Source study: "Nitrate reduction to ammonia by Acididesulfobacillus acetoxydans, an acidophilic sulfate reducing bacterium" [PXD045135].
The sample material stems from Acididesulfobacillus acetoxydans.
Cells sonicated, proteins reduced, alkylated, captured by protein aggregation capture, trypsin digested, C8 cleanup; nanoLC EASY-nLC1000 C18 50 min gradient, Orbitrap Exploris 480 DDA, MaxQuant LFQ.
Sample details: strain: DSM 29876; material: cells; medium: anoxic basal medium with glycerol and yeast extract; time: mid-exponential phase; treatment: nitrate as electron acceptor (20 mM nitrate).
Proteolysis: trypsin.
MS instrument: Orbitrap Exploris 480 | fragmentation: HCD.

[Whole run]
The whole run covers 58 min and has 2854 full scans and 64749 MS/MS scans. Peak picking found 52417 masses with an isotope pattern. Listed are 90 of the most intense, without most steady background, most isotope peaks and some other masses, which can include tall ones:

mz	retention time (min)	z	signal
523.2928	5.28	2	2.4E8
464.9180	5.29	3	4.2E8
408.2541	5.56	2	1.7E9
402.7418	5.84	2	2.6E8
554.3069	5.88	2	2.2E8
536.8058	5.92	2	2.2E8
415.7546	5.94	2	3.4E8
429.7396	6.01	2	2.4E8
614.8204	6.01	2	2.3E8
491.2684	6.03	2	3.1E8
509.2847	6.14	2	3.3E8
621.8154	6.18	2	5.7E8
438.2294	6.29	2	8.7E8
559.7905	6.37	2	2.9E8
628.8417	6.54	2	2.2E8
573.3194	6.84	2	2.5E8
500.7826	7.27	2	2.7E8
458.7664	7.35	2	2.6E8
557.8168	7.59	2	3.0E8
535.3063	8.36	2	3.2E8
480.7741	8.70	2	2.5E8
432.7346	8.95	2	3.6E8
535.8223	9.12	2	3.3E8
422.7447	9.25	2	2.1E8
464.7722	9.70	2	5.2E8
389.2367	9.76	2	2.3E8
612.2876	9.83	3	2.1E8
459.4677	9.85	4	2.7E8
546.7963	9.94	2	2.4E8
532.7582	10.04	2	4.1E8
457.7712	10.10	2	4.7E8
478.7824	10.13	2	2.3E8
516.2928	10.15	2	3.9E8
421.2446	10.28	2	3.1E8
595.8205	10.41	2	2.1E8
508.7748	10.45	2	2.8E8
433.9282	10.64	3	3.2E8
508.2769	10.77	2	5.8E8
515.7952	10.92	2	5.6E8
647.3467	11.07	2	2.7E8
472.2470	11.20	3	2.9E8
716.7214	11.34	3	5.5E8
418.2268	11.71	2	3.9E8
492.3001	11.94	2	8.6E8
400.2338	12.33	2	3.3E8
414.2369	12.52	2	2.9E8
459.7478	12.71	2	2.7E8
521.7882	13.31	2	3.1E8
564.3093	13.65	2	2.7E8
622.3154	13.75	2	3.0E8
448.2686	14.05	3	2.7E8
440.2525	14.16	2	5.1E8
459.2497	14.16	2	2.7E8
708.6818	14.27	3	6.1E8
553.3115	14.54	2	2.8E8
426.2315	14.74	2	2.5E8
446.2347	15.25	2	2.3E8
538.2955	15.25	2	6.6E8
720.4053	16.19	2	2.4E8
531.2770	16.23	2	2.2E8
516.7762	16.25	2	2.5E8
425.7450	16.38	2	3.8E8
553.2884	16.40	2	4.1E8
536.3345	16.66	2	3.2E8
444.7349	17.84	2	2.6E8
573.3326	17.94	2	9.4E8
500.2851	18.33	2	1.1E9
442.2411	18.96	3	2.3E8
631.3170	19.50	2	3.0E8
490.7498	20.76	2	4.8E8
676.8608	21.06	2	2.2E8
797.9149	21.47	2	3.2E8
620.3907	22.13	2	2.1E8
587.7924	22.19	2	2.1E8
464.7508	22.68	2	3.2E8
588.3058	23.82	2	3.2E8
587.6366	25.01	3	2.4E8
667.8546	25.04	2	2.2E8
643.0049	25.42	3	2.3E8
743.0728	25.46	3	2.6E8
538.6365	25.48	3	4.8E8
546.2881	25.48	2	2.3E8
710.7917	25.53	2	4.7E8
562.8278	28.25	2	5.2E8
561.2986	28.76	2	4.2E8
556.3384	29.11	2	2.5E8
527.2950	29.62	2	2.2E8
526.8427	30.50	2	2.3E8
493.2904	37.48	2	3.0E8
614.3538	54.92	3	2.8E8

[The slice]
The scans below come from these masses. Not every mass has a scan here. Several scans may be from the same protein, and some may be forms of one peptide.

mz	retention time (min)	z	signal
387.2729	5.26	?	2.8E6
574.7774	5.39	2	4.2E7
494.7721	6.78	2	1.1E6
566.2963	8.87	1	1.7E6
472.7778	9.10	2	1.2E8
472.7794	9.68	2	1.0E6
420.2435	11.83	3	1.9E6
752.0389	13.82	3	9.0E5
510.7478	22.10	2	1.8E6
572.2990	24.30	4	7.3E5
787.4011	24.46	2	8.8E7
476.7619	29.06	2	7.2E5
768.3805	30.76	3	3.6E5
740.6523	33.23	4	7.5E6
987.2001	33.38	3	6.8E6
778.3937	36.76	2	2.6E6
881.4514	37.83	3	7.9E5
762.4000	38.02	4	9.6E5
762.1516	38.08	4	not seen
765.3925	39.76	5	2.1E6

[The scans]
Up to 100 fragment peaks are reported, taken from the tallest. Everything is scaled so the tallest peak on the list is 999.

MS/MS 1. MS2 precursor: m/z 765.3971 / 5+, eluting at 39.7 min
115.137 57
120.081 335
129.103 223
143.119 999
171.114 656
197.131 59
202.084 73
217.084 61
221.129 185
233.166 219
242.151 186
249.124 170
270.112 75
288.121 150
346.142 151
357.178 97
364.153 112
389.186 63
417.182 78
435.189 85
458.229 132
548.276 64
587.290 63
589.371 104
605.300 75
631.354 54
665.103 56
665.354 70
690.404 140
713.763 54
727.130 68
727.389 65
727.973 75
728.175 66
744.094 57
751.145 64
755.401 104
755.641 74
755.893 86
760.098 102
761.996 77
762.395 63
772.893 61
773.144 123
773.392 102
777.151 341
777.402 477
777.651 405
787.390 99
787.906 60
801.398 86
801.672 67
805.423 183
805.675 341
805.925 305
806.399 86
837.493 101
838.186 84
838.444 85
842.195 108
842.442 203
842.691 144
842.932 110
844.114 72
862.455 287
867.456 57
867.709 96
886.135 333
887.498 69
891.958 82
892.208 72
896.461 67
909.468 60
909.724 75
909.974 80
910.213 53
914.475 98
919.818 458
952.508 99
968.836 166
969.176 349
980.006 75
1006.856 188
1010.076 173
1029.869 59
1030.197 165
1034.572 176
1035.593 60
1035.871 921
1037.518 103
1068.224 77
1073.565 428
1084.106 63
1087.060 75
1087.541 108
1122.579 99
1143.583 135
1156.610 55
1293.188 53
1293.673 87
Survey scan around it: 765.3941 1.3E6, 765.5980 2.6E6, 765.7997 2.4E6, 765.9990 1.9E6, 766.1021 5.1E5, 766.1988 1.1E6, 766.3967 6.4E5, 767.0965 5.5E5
First choice: GLADTFISNFTAGGGKIVDQEKYASGDKDFTSILTR
Confidence in the match: firm
Labelled peaks: 589.371: y5, 690.404: y6, 837.493: y7, 952.508: y8, 787.390: y14++, 980.006: y17++, 1037.518: y18++, 1087.060: y19++, 1143.583: y20++, 1293.188: y24++, 862.455: y24+++, 886.135: y25+++, 919.818: y26+++, 968.836: y27+++, 1006.856: y28+++, 1035.871: y29+++, 1073.565: y30+++, 1122.579: y31+++, 171.114: b2, 242.151: b3, 357.178: b4, 458.229: b5, 605.300: b6, 805.423: b8, 842.442: y15-H2O++, 842.932: y15-NH3++, 587.290: b6-H2O, 143.119: a2, 761.996: precursor-NH3^5, 202.084: int. SN, 217.084: int. DT, 221.129: int. TF-CO, 249.124: int. TF, 270.112: int. ADT-H2O, 288.121: int. ADT, 346.142: int. DTF-H2O, 364.153: int. DTF, 435.189: int. ADTF, 120.081: F immonium, 969.176: y27+++ M+1

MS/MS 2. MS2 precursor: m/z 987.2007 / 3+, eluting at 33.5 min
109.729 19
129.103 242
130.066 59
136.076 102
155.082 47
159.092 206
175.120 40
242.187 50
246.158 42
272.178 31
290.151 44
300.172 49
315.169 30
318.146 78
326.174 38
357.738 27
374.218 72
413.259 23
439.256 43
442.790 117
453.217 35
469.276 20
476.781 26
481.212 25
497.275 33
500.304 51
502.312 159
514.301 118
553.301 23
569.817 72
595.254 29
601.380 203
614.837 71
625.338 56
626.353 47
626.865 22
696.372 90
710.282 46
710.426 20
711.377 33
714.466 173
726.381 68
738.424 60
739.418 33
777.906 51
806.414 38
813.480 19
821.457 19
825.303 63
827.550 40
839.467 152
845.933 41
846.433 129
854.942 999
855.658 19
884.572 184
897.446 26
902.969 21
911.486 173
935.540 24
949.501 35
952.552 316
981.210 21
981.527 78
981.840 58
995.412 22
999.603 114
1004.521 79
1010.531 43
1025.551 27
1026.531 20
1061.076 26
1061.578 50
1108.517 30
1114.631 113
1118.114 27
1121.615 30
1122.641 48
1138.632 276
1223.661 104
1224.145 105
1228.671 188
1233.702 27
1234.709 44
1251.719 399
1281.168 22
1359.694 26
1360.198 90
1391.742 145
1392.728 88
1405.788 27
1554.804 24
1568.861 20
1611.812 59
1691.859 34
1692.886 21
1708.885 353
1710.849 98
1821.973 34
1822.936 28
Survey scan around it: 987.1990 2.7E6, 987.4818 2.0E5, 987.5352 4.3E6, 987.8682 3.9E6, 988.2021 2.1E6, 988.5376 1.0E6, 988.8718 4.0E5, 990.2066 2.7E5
First choice: IKGTNPDLIWLPGYYNDDGLIVKQAR
Confidence in the match: firm
Labelled peaks: 175.120: y1, 246.158: y2, 374.218: y3, 502.312: y4, 601.380: y5, 714.466: y6, 357.738: y6++, 827.550: y7, 884.572: y8, 442.790: y8++, 999.603: y9, 500.304: y9++, 1114.631: y10, 1228.671: y11, 614.837: y11++, 1391.742: y12, 696.372: y12++, 1554.804: y13, 777.906: y13++, 1611.812: y14, 806.414: y14++, 1708.885: y15, 854.942: y15++, 1821.973: y16, 911.486: y16++, 1004.521: y17++, 1061.076: y18++, 1223.661: y21++, 1359.694: y24++, 949.501: y25+++, 242.187: b2, 514.301: b5, 726.381: b7, 839.467: b8, 952.552: b9, 476.781: b9++, 1138.632: b10, 569.817: b10++, 1251.719: b11, 626.353: b11++, 1405.788: b13, 1568.861: b14, 1691.859: y15-NH3, 845.933: y15-H2O++, 846.433: y15-NH3++, 902.969: y16-NH3++, 497.275: b5-NH3, 821.457: b8-H2O, 935.540: b9-NH3, 1121.615: b10-NH3, 1233.702: b11-H2O, 1234.709: b11-NH3, 981.210: precursor-H2O+++, 981.527: precursor-NH3+++, 155.082: int. PG, 272.178: int. IW-CO, 300.172: int. IW, 318.146: int. PGY, 326.174: int. PDL, 413.259: int. LIW, 439.256: int. PDLI, 481.212: int. PGYY, 595.254: int. PGYYN, 625.338: int. PDLIW, 710.282: int. PGYYND, 738.424: int. PDLIWL, 136.076: Y immonium, 159.092: W immonium, 1061.578: y18++ M+1

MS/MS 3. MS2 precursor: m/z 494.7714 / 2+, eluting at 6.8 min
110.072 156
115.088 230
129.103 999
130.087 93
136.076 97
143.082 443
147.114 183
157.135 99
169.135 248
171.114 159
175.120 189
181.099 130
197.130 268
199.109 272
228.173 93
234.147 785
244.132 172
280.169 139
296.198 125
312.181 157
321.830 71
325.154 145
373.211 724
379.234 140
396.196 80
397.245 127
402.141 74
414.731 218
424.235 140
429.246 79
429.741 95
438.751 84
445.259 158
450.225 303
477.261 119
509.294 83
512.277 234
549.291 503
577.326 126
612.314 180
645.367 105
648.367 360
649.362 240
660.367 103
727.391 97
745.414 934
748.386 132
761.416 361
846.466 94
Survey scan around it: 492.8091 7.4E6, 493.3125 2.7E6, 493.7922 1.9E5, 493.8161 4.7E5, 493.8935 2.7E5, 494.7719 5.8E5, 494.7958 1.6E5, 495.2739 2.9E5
First choice: AATPVVTDSK
Confidence in the match: firm
Labelled peaks: 147.114: y1, 234.147: y2, 450.225: y4, 549.291: y5, 648.367: y6, 745.414: y7, 373.211: y7++, 846.466: y8, 143.082: b2, 244.132: b3, 129.103: y1-H2O, 130.087: y1-NH3, 414.731: y8-H2O++, 115.088: a2, 169.135: int. PV-CO, 171.114: int. TP-CO, 181.099: int. TP-H2O, 197.130: int. PV, 199.109: int. TP, 296.198: int. PVV, 397.245: int. TPVV, 512.277: int. PVVTD

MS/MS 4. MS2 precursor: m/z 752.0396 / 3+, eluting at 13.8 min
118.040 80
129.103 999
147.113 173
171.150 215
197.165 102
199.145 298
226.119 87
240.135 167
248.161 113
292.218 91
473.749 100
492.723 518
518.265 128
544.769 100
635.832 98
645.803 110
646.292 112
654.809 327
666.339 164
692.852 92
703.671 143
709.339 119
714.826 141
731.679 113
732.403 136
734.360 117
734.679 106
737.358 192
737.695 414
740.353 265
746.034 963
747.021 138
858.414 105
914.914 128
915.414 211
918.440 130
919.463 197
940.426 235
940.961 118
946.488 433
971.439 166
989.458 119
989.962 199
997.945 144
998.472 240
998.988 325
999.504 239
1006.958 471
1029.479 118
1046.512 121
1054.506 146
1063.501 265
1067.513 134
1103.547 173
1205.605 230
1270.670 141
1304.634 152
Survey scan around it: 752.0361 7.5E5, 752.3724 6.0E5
First choice: KLALDVADNKSDPGEATTAATK and a calcium ion in place of two protons (+37.947 Da), position not fixed by the fragments
Confidence in the match: tentative
Labelled peaks: 147.113: y1, 248.161: y2, 946.488: y10, 473.749: y10++, 714.826: y14++, 971.439: y19++, 1006.958: y20++, 1063.501: y21++, 709.339: y21+++, 654.809: b12++, 1054.506: b21++, 129.103: y1-H2O, 997.945: y20-H2O++, 645.803: b12-H2O++, 646.292: b12-NH3++, 746.034: precursor-H2O+++

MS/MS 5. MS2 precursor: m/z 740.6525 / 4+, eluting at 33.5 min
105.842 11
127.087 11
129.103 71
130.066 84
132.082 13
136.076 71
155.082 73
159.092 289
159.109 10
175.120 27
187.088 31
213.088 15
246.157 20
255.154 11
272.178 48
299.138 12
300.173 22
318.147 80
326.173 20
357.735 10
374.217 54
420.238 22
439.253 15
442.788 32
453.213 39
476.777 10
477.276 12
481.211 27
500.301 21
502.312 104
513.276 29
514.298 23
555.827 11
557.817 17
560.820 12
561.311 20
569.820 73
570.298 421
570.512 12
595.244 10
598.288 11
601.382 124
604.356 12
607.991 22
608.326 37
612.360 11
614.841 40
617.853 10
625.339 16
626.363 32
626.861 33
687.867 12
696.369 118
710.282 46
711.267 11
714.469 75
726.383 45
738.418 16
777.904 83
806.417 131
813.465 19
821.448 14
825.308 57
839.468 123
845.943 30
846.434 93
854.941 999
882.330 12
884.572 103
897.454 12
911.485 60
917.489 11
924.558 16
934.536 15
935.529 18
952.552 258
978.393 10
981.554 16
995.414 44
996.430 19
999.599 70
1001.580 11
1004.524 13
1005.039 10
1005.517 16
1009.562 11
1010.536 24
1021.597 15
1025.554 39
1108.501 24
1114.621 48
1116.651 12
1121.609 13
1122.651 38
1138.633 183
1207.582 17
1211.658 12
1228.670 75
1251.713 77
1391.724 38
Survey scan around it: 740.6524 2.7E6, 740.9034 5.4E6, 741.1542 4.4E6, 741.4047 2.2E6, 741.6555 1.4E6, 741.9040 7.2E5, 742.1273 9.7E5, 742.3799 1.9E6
The same neutral mass as scan 2, at another charge and at about the same time. The peaks in common include scan 2's y11++, y12, y12++, y13++, y14++, y15++, y16++ and y17++.
First choice: IKGTNPDLIWLPGYYNDDGLIVKQAR
Confidence in the match: firm
Labelled peaks: 175.120: y1, 246.157: y2, 374.217: y3, 502.312: y4, 601.382: y5, 714.469: y6, 357.735: y6++, 884.572: y8, 442.788: y8++, 999.599: y9, 500.301: y9++, 1114.621: y10, 557.817: y10++, 1228.670: y11, 614.841: y11++, 1391.724: y12, 696.369: y12++, 777.904: y13++, 806.417: y14++, 854.941: y15++, 570.298: y15+++, 911.485: y16++, 607.991: y16+++, 1004.524: y17++, 514.298: b5, 726.383: b7, 839.468: b8, 420.238: b8++, 952.552: b9, 476.777: b9++, 1138.633: b10, 569.820: b10++, 1251.713: b11, 626.363: b11++, 1211.658: y11-NH3, 845.943: y15-H2O++, 846.434: y15-NH3++, 821.448: b8-H2O, 934.536: b9-H2O, 935.529: b9-NH3, 1121.609: b10-NH3, 560.820: b10-H2O++, 561.311: b10-NH3++, 617.853: b11-NH3++, 924.558: a9, 127.087: int. PG-CO, 155.082: int. PG, 213.088: int. PD, 272.178: int. IW-CO, 300.173: int. IW, 318.147: int. PGY, 326.173: int. PDL, 481.211: int. PGYY, 625.339: int. PDLIW, 710.282: int. PGYYND, 738.418: int. PDLIWL, 136.076: Y immonium, 159.092: W immonium, 477.276: b9++ M+1, 608.326: y16+++ M+1, 626.861: b11++ M+1

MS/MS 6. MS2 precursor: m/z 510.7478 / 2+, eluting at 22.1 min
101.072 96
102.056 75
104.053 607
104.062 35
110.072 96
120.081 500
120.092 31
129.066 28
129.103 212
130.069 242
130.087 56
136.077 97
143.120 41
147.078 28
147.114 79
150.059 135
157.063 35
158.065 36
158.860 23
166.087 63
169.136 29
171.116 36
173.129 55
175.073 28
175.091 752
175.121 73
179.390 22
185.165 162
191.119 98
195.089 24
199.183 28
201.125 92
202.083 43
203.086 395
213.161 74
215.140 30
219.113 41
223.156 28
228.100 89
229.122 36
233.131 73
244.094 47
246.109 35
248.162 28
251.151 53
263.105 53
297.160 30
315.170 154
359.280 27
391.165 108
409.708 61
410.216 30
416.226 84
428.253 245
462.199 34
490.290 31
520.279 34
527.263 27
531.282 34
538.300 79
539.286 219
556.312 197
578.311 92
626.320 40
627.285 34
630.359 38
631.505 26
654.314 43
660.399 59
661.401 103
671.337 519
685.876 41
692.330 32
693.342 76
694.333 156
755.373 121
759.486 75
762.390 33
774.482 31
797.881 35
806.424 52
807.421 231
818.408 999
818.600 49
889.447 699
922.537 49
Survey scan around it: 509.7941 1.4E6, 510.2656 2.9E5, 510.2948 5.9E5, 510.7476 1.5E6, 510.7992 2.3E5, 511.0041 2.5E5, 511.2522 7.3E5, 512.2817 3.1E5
First choice: MAFDQIN(-nh3)AK
Confidence in the match: tentative
Labelled peaks: 147.114: y1, 315.170: y3, 428.253: y4, 556.312: y5, 671.337: y6, 818.408: y7, 409.708: y7++, 889.447: y8, 203.086: b2, 129.103: y1-H2O, 130.087: y1-NH3, 201.125: y2-NH3, 297.160: y3-H2O, 539.286: y5-NH3, 654.314: y6-NH3, 175.091: a2, 191.119: int. AF-CO, 219.113: int. AF, 244.094: int. DQ, 263.105: int. FD, 391.165: int. FDQ, 462.199: int. AFDQ, 101.072: Q immonium, 104.053: M immonium, 120.081: F immonium

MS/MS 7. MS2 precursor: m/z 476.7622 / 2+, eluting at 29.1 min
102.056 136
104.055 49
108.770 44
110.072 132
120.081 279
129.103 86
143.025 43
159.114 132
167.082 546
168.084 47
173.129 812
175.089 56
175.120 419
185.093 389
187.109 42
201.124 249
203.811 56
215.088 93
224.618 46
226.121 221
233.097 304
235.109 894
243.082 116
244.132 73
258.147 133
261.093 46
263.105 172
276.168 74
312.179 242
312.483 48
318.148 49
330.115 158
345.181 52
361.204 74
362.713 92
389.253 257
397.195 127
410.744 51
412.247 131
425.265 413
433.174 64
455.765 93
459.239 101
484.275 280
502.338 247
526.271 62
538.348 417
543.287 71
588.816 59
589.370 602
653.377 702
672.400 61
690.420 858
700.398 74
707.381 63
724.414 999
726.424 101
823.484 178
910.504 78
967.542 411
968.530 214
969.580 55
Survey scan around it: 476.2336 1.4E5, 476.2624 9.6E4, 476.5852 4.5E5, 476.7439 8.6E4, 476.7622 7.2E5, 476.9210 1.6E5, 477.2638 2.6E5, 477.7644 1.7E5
First choice: DFTSILTR
Confidence in the match: firm
Labelled peaks: 175.120: y1, 276.168: y2, 389.253: y3, 502.338: y4, 589.370: y5, 690.420: y6, 263.105: b2, 433.174: b4-H2O, 235.109: a2, 120.081: F immonium
Probably mixed in: EMSLGSVADIIHR/3 at m/z 476.59, with 261.093: b2, 312.179: y2, 425.265: y3, 538.348: y4, 653.377: y5, 724.414: y6, 823.484: y7, 967.542: y9

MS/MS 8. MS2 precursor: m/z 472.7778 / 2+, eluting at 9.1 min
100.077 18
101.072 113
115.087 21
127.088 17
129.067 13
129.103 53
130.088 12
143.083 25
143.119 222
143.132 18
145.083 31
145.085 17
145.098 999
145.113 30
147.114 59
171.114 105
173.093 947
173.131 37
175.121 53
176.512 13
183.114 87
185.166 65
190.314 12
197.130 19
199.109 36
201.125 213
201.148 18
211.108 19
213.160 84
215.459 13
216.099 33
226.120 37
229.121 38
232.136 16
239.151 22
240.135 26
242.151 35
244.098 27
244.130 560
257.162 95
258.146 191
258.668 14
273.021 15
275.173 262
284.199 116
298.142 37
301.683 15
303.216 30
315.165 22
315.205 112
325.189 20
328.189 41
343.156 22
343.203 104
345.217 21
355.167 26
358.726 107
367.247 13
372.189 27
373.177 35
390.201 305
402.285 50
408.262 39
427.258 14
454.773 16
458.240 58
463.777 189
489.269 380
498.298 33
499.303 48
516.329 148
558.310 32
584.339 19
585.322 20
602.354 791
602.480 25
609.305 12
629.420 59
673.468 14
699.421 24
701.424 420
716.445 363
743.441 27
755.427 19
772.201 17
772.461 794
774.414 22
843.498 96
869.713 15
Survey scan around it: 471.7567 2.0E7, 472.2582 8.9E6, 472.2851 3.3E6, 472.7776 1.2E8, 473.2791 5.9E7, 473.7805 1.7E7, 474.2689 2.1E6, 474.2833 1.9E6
First choice: TAAVIVDQK
Confidence in the match: firm
Labelled peaks: 147.114: y1, 275.173: y2, 390.201: y3, 489.269: y4, 602.354: y5, 301.683: y5++, 701.424: y6, 772.461: y7, 843.498: y8, 173.093: b2, 244.130: b3, 343.203: b4, 129.103: y1-H2O, 130.088: y1-NH3, 257.162: y2-H2O, 258.146: y2-NH3, 372.189: y3-H2O, 373.177: y3-NH3, 584.339: y5-H2O, 585.322: y5-NH3, 755.427: y7-NH3, 226.120: b3-H2O, 325.189: b4-H2O, 145.098: a2, 315.205: a4, 115.087: int. AA-CO, 143.083: int. AA, 143.119: int. AV-CO, 171.114: int. AV, 185.166: int. VI-CO, 213.160: int. VI, 242.151: int. AAV, 284.199: int. AVI, 328.189: int. IVD, 427.258: int. VIVD, 101.072: Q immonium

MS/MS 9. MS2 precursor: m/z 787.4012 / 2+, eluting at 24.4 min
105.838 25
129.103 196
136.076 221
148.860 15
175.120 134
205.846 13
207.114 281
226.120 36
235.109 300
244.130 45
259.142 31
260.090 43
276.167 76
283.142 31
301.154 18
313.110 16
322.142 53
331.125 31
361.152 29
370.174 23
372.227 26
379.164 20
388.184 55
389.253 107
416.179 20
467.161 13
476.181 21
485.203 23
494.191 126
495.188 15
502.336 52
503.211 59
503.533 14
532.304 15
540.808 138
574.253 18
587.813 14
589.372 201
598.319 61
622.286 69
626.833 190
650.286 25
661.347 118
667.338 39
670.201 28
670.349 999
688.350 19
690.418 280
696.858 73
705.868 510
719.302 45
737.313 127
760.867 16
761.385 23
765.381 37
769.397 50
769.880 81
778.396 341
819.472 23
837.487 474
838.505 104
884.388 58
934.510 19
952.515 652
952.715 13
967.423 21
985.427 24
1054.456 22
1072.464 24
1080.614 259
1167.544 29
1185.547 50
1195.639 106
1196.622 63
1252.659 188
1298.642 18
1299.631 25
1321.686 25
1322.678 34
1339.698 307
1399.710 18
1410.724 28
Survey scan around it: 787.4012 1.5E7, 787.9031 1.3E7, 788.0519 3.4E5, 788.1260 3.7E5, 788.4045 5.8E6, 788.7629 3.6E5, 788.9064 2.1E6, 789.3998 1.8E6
Compared with scan 7, this peptide measures about 621.28 Da heavier. Recurring here: scan 7's y1, y2, y3, y4, y5 and y6. Moved by the same mass: that scan's b2 to 884.388 (b8 here).
First choice: YASGDKDFTSILTR
Confidence in the match: firm
Labelled peaks: 175.120: y1, 276.167: y2, 389.253: y3, 502.336: y4, 589.372: y5, 690.418: y6, 837.487: y7, 952.515: y8, 1080.614: y9, 540.808: y9++, 1195.639: y10, 598.319: y10++, 1252.659: y11, 626.833: y11++, 1339.698: y12, 670.349: y12++, 1410.724: y13, 705.868: y13++, 235.109: b2, 322.142: b3, 379.164: b4, 494.191: b5, 622.286: b6, 737.313: b7, 884.388: b8, 985.427: b9, 1072.464: b10, 1185.547: b11, 1298.642: b12, 259.142: y2-NH3, 372.227: y3-NH3, 819.472: y7-H2O, 934.510: y8-H2O, 1321.686: y12-H2O, 661.347: y12-H2O++, 696.858: y13-H2O++, 361.152: b4-H2O, 476.181: b5-H2O, 719.302: b7-H2O, 967.423: b9-H2O, 1054.456: b10-H2O, 1167.544: b11-H2O, 207.114: a2, 778.396: precursor-H2O++, 244.130: int. DK, 260.090: int. SGD, 301.154: int. GDK, 331.125: int. ASGD, 388.184: int. SGDK, 416.179: int. GDKD, 136.076: Y immonium

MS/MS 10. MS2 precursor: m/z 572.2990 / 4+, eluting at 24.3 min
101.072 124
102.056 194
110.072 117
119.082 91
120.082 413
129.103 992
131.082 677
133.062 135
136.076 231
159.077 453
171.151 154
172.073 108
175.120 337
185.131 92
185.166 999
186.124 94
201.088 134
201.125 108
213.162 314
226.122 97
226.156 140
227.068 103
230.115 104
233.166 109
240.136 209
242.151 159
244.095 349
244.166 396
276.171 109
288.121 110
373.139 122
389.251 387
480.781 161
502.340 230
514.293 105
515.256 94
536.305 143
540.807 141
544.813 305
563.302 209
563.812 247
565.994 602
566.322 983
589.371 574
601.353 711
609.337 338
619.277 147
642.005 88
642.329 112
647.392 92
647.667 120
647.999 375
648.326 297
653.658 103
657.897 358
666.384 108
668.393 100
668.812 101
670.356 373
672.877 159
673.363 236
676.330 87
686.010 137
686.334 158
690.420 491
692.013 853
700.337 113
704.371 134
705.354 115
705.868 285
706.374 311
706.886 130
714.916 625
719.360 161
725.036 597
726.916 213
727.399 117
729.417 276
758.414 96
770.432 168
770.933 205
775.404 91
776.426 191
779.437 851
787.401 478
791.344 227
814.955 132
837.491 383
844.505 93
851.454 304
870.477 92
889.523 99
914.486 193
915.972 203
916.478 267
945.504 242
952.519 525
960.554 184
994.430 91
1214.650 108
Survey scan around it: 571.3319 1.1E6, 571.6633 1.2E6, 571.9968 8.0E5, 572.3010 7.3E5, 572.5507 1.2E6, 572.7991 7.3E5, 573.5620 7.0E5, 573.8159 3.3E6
Compared with scan 9, the neutral mass is about 712.38 Da heavier. The peaks in common include scan 9's y4, y5, y6, y7, y8, y9++, y12++ and y13++.
First choice: IVDQEKYASGDKDFTSILTR
Confidence in the match: firm
Labelled peaks: 175.120: y1, 276.171: y2, 389.251: y3, 502.340: y4, 589.371: y5, 690.420: y6, 837.491: y7, 952.519: y8, 540.807: y9++, 670.356: y12++, 705.868: y13++, 787.401: y14++, 851.454: y15++, 915.972: y16++, 692.013: y18+++, 725.036: y19+++, 213.162: b2, 186.124: y3-H2O++, 185.166: a2, 373.139: int. DQE, 101.072: Q immonium, 102.056: E immonium, 120.082: F immonium, 136.076: Y immonium, 706.374: y13++ M+1, 916.478: y16++ M+1
Probably mixed in: SAENLLQAIEKSKER/3 at m/z 572.65, with 159.077: b2, 288.121: b3, 647.392: y5, 889.523: y7, 960.554: y8

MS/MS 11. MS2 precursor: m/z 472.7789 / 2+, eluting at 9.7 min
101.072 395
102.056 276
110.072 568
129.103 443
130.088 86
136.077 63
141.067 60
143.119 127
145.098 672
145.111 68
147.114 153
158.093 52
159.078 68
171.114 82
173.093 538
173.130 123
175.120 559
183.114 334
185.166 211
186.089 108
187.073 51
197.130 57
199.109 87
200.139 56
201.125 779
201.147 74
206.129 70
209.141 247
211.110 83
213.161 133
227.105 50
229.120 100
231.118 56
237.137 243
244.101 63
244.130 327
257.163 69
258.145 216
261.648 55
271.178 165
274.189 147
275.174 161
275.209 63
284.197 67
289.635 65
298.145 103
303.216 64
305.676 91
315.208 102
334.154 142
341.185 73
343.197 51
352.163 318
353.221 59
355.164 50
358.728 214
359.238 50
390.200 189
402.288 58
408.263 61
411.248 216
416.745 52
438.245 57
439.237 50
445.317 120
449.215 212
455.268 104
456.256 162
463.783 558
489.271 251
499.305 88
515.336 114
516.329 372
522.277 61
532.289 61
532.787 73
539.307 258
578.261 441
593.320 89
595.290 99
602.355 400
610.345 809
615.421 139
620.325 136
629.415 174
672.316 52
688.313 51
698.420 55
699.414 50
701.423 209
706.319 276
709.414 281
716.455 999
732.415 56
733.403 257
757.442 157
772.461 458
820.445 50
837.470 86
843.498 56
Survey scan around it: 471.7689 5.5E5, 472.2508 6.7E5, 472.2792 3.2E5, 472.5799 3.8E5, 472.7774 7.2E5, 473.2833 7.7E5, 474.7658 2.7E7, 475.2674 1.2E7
Same precursor as scan 8. The peaks in common include scan 8's y1, y2, y3, y4, y5, y6, y7 and y8.
First choice: TAAVIVDQK
Confidence in the match: firm
Labelled peaks: 147.114: y1, 275.174: y2, 390.200: y3, 489.271: y4, 602.355: y5, 701.423: y6, 772.461: y7, 843.498: y8, 173.093: b2, 244.130: b3, 343.197: b4, 129.103: y1-H2O, 130.088: y1-NH3, 257.163: y2-H2O, 258.145: y2-NH3, 145.098: a2, 284.197: int. AVI, 101.072: Q immonium
Probably mixed in: HVDPEQVAQHVR/3 at m/z 472.25, with 175.120: y1, 237.137: b2, 274.189: y2, 352.163: b3, 411.248: y3, 449.215: b4, 539.307: y4, 578.261: b5, 610.345: y5, 706.319: b6, 709.414: y6, 837.470: y7

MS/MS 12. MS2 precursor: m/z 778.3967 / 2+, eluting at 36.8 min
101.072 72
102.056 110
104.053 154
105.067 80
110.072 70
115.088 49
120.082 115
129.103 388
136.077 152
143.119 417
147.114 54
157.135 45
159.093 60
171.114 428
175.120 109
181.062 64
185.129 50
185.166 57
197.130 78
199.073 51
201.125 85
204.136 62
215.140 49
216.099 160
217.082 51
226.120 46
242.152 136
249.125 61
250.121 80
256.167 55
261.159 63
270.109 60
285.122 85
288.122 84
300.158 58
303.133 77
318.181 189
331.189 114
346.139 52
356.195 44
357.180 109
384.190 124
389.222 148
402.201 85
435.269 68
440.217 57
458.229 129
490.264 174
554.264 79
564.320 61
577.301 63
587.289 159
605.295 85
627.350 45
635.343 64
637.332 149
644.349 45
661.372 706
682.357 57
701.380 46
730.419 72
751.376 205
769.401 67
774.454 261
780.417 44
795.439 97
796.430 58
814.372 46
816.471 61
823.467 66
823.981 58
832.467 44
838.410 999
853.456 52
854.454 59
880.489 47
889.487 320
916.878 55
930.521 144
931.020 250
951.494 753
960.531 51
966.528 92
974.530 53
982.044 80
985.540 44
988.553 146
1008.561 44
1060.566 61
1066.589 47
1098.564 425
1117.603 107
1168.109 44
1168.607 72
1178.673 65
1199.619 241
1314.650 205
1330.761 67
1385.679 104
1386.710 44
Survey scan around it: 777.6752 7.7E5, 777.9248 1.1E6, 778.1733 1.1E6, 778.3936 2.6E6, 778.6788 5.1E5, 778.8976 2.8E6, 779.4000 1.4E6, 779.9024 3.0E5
Compared with scan 1, this peptide measures about 2267.17 Da lighter. Shared peaks include that scan's b2, b3, b4, b5 and b6.
First choice: GLADTFISNFTAGGGK
Confidence in the match: firm
Labelled peaks: 147.114: y1, 204.136: y2, 261.159: y3, 318.181: y4, 389.222: y5, 490.264: y6, 637.332: y7, 751.376: y8, 838.410: y9, 951.494: y10, 1098.564: y11, 1199.619: y12, 1314.650: y13, 1385.679: y14, 171.114: b2, 242.152: b3, 357.180: b4, 458.229: b5, 605.295: b6, 129.103: y1-H2O, 440.217: b5-H2O, 587.289: b6-H2O, 143.119: a2, 577.301: a6, 769.401: precursor-H2O++, 157.135: int. LA-CO, 185.129: int. LA, 199.073: int. DT-H2O, 201.125: int. IS, 217.082: int. DT, 249.125: int. TF, 270.109: int. ADT-H2O, 288.122: int. ADT, 300.158: int. LAD, 120.082: F immonium
Probably mixed in: SQSVKPPELVIKPVQNDMEVDIPEFLR/4 at m/z 777.67, with 175.120: y1, 216.099: b2, 303.133: b3, 402.201: b4, 564.320: y4, 627.350: b6, 661.372: y5, 774.454: y6, 889.487: y7, 966.528: b9, 988.553: y8, 1117.603: y9

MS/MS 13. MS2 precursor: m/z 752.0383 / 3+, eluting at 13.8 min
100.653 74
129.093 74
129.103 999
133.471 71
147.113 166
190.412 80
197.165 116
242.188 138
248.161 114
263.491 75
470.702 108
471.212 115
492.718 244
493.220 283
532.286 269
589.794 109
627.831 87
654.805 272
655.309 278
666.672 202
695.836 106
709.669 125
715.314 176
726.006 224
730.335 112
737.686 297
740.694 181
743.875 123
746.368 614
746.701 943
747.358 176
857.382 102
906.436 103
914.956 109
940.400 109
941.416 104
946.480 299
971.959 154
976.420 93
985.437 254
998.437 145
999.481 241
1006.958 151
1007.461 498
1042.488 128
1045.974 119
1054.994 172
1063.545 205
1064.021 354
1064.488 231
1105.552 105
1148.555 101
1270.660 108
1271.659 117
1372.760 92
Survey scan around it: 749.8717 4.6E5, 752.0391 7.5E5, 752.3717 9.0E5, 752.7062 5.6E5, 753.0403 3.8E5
First choice: KLALDVADNKSDPGEATTAATK + a calcium ion in place of two protons (+37.947 Da) (site open)
Confidence in the match: tentative
Labelled peaks: 147.113: y1, 248.161: y2, 946.480: y10, 1148.555: y12, 695.836: y14++, 857.382: y17++, 1006.958: y20++, 242.188: b2, 654.805: b12++, 129.103: y1-H2O, 998.437: y20-NH3++, 1054.994: y21-NH3++, 1045.974: b21-NH3++, 746.368: precursor-NH3+++, 655.309: b12++ M+1, 746.701: precursor-NH3+++ M+1

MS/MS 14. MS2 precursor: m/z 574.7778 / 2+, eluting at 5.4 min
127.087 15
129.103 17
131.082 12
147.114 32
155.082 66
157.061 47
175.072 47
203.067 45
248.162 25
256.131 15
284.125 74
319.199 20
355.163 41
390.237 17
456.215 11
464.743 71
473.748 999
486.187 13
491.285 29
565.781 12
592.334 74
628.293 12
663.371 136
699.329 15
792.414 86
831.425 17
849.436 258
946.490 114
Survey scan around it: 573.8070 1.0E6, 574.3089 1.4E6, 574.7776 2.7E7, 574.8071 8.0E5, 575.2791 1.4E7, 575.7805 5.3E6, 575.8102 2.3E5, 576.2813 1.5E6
First choice: SDPGEATTAATK
Confidence in the match: firm
Labelled peaks: 147.114: y1, 248.162: y2, 319.199: y3, 390.237: y4, 491.285: y5, 592.334: y6, 663.371: y7, 792.414: y8, 849.436: y9, 946.490: y10, 473.748: y10++, 203.067: b2, 486.187: b5, 129.103: y1-H2O, 831.425: y9-H2O, 464.743: y10-H2O++, 175.072: a2, 127.087: int. PG-CO, 155.082: int. PG, 284.125: int. PGE, 355.163: int. PGEA

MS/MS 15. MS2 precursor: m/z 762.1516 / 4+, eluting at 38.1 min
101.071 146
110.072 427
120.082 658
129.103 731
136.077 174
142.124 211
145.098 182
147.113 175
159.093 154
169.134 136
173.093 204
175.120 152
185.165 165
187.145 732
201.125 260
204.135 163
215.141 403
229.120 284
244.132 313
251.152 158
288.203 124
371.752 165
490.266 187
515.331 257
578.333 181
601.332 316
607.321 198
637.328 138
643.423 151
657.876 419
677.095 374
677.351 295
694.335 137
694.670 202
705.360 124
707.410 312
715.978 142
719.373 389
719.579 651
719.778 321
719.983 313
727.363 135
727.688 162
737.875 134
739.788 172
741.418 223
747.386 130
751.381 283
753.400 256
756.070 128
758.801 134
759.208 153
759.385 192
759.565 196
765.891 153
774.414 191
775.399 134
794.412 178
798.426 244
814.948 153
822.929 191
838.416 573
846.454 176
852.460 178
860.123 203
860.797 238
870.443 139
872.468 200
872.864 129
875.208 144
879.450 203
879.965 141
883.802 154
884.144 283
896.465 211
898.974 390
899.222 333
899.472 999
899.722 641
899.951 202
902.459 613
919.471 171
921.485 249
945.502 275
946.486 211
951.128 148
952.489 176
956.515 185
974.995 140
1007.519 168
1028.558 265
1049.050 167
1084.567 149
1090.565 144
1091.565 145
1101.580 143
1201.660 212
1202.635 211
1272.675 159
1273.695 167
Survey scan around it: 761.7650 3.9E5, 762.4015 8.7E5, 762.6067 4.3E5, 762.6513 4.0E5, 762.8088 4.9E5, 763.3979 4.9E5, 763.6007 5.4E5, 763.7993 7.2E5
Compared with scan 12, this peptide measures about 1489.80 Da heavier. Recurring here: that scan's y1, y2, y6, y7, y8 and y9.
First choice: TAAVIVDQKSDYAKGLADTFISNFTAGGGK
Confidence in the match: good
Labelled peaks: 147.113: y1, 204.135: y2, 490.266: y6, 637.328: y7, 751.381: y8, 838.416: y9, 173.093: b2, 244.132: b3, 798.426: b8, 774.414: b15++, 129.103: y1-H2O, 765.891: b15-NH3++, 145.098: a2, 101.071: Q immonium, 120.082: F immonium, 136.077: Y immonium

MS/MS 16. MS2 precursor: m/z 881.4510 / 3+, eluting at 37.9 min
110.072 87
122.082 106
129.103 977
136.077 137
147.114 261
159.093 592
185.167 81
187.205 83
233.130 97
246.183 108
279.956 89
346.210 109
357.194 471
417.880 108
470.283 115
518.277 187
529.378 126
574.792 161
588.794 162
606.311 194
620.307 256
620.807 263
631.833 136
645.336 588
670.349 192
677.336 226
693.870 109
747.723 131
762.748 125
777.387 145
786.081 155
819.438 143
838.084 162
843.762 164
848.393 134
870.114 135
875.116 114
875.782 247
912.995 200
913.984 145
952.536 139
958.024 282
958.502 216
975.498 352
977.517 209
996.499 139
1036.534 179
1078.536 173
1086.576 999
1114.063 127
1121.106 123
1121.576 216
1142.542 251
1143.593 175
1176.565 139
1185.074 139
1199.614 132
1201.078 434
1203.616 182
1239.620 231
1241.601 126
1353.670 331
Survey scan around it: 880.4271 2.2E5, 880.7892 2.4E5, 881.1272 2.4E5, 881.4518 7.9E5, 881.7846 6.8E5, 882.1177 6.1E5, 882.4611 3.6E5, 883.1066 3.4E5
First choice: IKGTNPDLIWLPGYYNDDGLIVK and a calcium ion in place of two protons (+37.947 Da), position not fixed by the fragments
Confidence in the match: tentative
Labelled peaks: 147.114: y1, 246.183: y2, 529.378: y5, 1036.534: y9, 1199.614: y10, 1353.670: y12, 677.336: y12++, 1201.078: y21++, 1176.565: b10, 588.794: b10++, 645.336: b11++, 693.870: b12++, 1142.542: b20++, 129.103: y1-H2O, 620.307: y11-NH3++, 1239.620: b22-H2O++, 875.782: precursor-NH3+++, 136.077: Y immonium, 159.093: W immonium, 620.807: y11-NH3++ M+1

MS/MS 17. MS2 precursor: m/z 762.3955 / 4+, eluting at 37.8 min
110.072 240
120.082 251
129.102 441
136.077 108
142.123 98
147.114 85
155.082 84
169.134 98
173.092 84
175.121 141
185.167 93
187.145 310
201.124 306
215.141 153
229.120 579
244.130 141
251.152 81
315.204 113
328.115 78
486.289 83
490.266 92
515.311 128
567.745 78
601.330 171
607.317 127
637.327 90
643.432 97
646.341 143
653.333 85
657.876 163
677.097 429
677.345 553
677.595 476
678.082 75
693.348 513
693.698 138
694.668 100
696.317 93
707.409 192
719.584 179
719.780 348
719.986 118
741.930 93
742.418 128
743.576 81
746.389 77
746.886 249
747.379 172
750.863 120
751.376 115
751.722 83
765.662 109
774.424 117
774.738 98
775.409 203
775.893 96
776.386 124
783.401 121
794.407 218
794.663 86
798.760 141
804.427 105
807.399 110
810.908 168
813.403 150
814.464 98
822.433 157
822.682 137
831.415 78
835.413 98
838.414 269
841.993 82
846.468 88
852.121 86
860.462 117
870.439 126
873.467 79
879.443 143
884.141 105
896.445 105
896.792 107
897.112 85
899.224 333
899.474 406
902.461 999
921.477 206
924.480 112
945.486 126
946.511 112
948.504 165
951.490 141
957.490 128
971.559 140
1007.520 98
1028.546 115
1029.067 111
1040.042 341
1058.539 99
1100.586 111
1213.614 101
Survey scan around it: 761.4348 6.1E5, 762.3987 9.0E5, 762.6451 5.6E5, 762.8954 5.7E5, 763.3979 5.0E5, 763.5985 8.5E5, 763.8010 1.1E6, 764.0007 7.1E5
Compared with scan 15, the neutral mass is about 0.98 Da heavier. Recurring here: scan 15's b2, b3, y1, y6, y7, y8 and y9.
First choice: TAAVIVDQ(deam)KSDYAKGLADTFISNFTAGGGK
Confidence in the match: tentative
Other possibilities: TAAVIVDQKSDYAKGLADTFISNFTAGGGK isolated at M+1 (speculative)
Deamidation and a 13C precursor both add about 1 Da.
Labelled peaks under the best match: 147.114: y1, 490.266: y6, 637.327: y7, 751.376: y8, 838.414: y9, 951.490: y10, 693.348: y14++, 831.415: y24+++, 173.092: b2, 244.130: b3, 746.389: b14++, 924.480: b18++, 129.102: y1-H2O, 155.082: b2-H2O, 822.433: b16-H2O++, 1040.042: b20-NH3++, 120.082: F immonium, 136.077: Y immonium

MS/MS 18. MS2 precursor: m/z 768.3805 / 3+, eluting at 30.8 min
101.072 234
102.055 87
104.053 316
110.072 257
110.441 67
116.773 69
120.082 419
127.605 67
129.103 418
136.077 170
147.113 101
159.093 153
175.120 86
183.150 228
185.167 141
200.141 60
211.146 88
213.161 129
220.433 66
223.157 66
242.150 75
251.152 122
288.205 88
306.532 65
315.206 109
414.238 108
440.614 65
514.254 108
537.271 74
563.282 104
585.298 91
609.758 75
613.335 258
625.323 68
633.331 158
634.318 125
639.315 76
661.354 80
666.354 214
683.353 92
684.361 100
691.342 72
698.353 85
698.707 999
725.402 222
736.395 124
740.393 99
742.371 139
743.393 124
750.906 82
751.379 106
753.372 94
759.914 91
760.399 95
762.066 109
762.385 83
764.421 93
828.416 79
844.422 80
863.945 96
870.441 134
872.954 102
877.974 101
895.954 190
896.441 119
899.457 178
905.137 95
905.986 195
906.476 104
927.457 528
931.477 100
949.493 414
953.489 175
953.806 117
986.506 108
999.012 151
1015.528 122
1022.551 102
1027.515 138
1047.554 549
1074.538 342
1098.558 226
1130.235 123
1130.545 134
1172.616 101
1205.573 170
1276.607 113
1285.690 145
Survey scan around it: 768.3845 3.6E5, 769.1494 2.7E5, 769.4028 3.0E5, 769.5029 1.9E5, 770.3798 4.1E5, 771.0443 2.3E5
First choice: VGGDLELTGGQAMFGQEAQN(-nh3)GIK
Confidence in the match: tentative
Other possibilities: VGGDLELTGGQAMFGQEAQ(-nh3)NGIK (speculative)
The doubt is over which residue is modified.
Labelled peaks under the best match: 147.113: y1, 414.238: y4, 613.335: y6, 742.371: y7, 870.441: y8, 927.457: y9, 1074.538: y10, 1205.573: y11, 1276.607: y12, 684.361: b7, 899.457: b10, 1027.515: b11, 1098.558: b12, 666.354: b7-H2O, 129.103: a2, 762.385: precursor-H2O+++, 101.072: Q immonium, 102.055: E immonium, 104.053: M immonium, 120.082: F immonium

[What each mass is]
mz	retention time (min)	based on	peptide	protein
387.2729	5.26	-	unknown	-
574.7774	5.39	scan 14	SDPGEATTAATK	Extracellular ligand-binding receptor (A0A8S0XAH4)
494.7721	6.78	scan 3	AATPVVTDSK	Extracellular ligand-binding receptor (A0A8S0XAH4)
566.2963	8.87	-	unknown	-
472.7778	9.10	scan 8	TAAVIVDQK	Extracellular ligand-binding receptor (A0A8S0XAH4)
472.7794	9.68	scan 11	TAAVIVDQK	Extracellular ligand-binding receptor (A0A8S0XAH4)
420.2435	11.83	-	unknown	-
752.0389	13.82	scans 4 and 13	KLALDVADNKSDPGEATTAATK and a calcium ion in place of two protons (+37.947 Da), position not fixed by the fragments (only a guess)	Extracellular ligand-binding receptor (A0A8S0XAH4), if the peptide is right
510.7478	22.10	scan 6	MAFDQIN(-nh3)AK (uncertain)	Extracellular ligand-binding receptor (A0A8S0XAH4), if the peptide is right
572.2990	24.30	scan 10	IVDQEKYASGDKDFTSILTR	Extracellular ligand-binding receptor (A0A8S0XAH4)
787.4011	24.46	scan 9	YASGDKDFTSILTR	Extracellular ligand-binding receptor (A0A8S0XAH4)
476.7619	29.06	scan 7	DFTSILTR	Extracellular ligand-binding receptor (A0A8S0XAH4)
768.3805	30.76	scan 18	VGGDLELTGGQAMFGQEAQN(-nh3)GIK (uncertain)	Extracellular ligand-binding receptor (A0A8S0XAH4), if the peptide is right
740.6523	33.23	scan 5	IKGTNPDLIWLPGYYNDDGLIVKQAR	Extracellular ligand-binding receptor (A0A8S0XAH4)
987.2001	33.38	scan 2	IKGTNPDLIWLPGYYNDDGLIVKQAR	Extracellular ligand-binding receptor (A0A8S0XAH4)
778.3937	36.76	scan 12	GLADTFISNFTAGGGK	Extracellular ligand-binding receptor (A0A8S0XAH4)
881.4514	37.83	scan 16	IKGTNPDLIWLPGYYNDDGLIVK and a calcium ion in place of two protons (+37.947 Da), position not fixed by the fragments (only a guess)	Extracellular ligand-binding receptor (A0A8S0XAH4), if the peptide is right
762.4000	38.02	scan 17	TAAVIVDQ(deam)KSDYAKGLADTFISNFTAGGGK (uncertain)	Extracellular ligand-binding receptor (A0A8S0XAH4), if the peptide is right
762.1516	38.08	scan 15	TAAVIVDQKSDYAKGLADTFISNFTAGGGK	Extracellular ligand-binding receptor (A0A8S0XAH4)
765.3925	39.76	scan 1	GLADTFISNFTAGGGKIVDQEKYASGDKDFTSILTR	Extracellular ligand-binding receptor (A0A8S0XAH4)

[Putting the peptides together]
- Scans 1, 2, 3, 5, 7, 8, 9, 10, 11, 12, 14 and 15: 10 peptides of Extracellular ligand-binding receptor (DEACI_0435, A0A8S0XAH4). These scans cover residues 87-98, 118-127 and 178-253 of its 390 residues. Scans 4, 6, 13, 16, 17 and 18 may belong here too.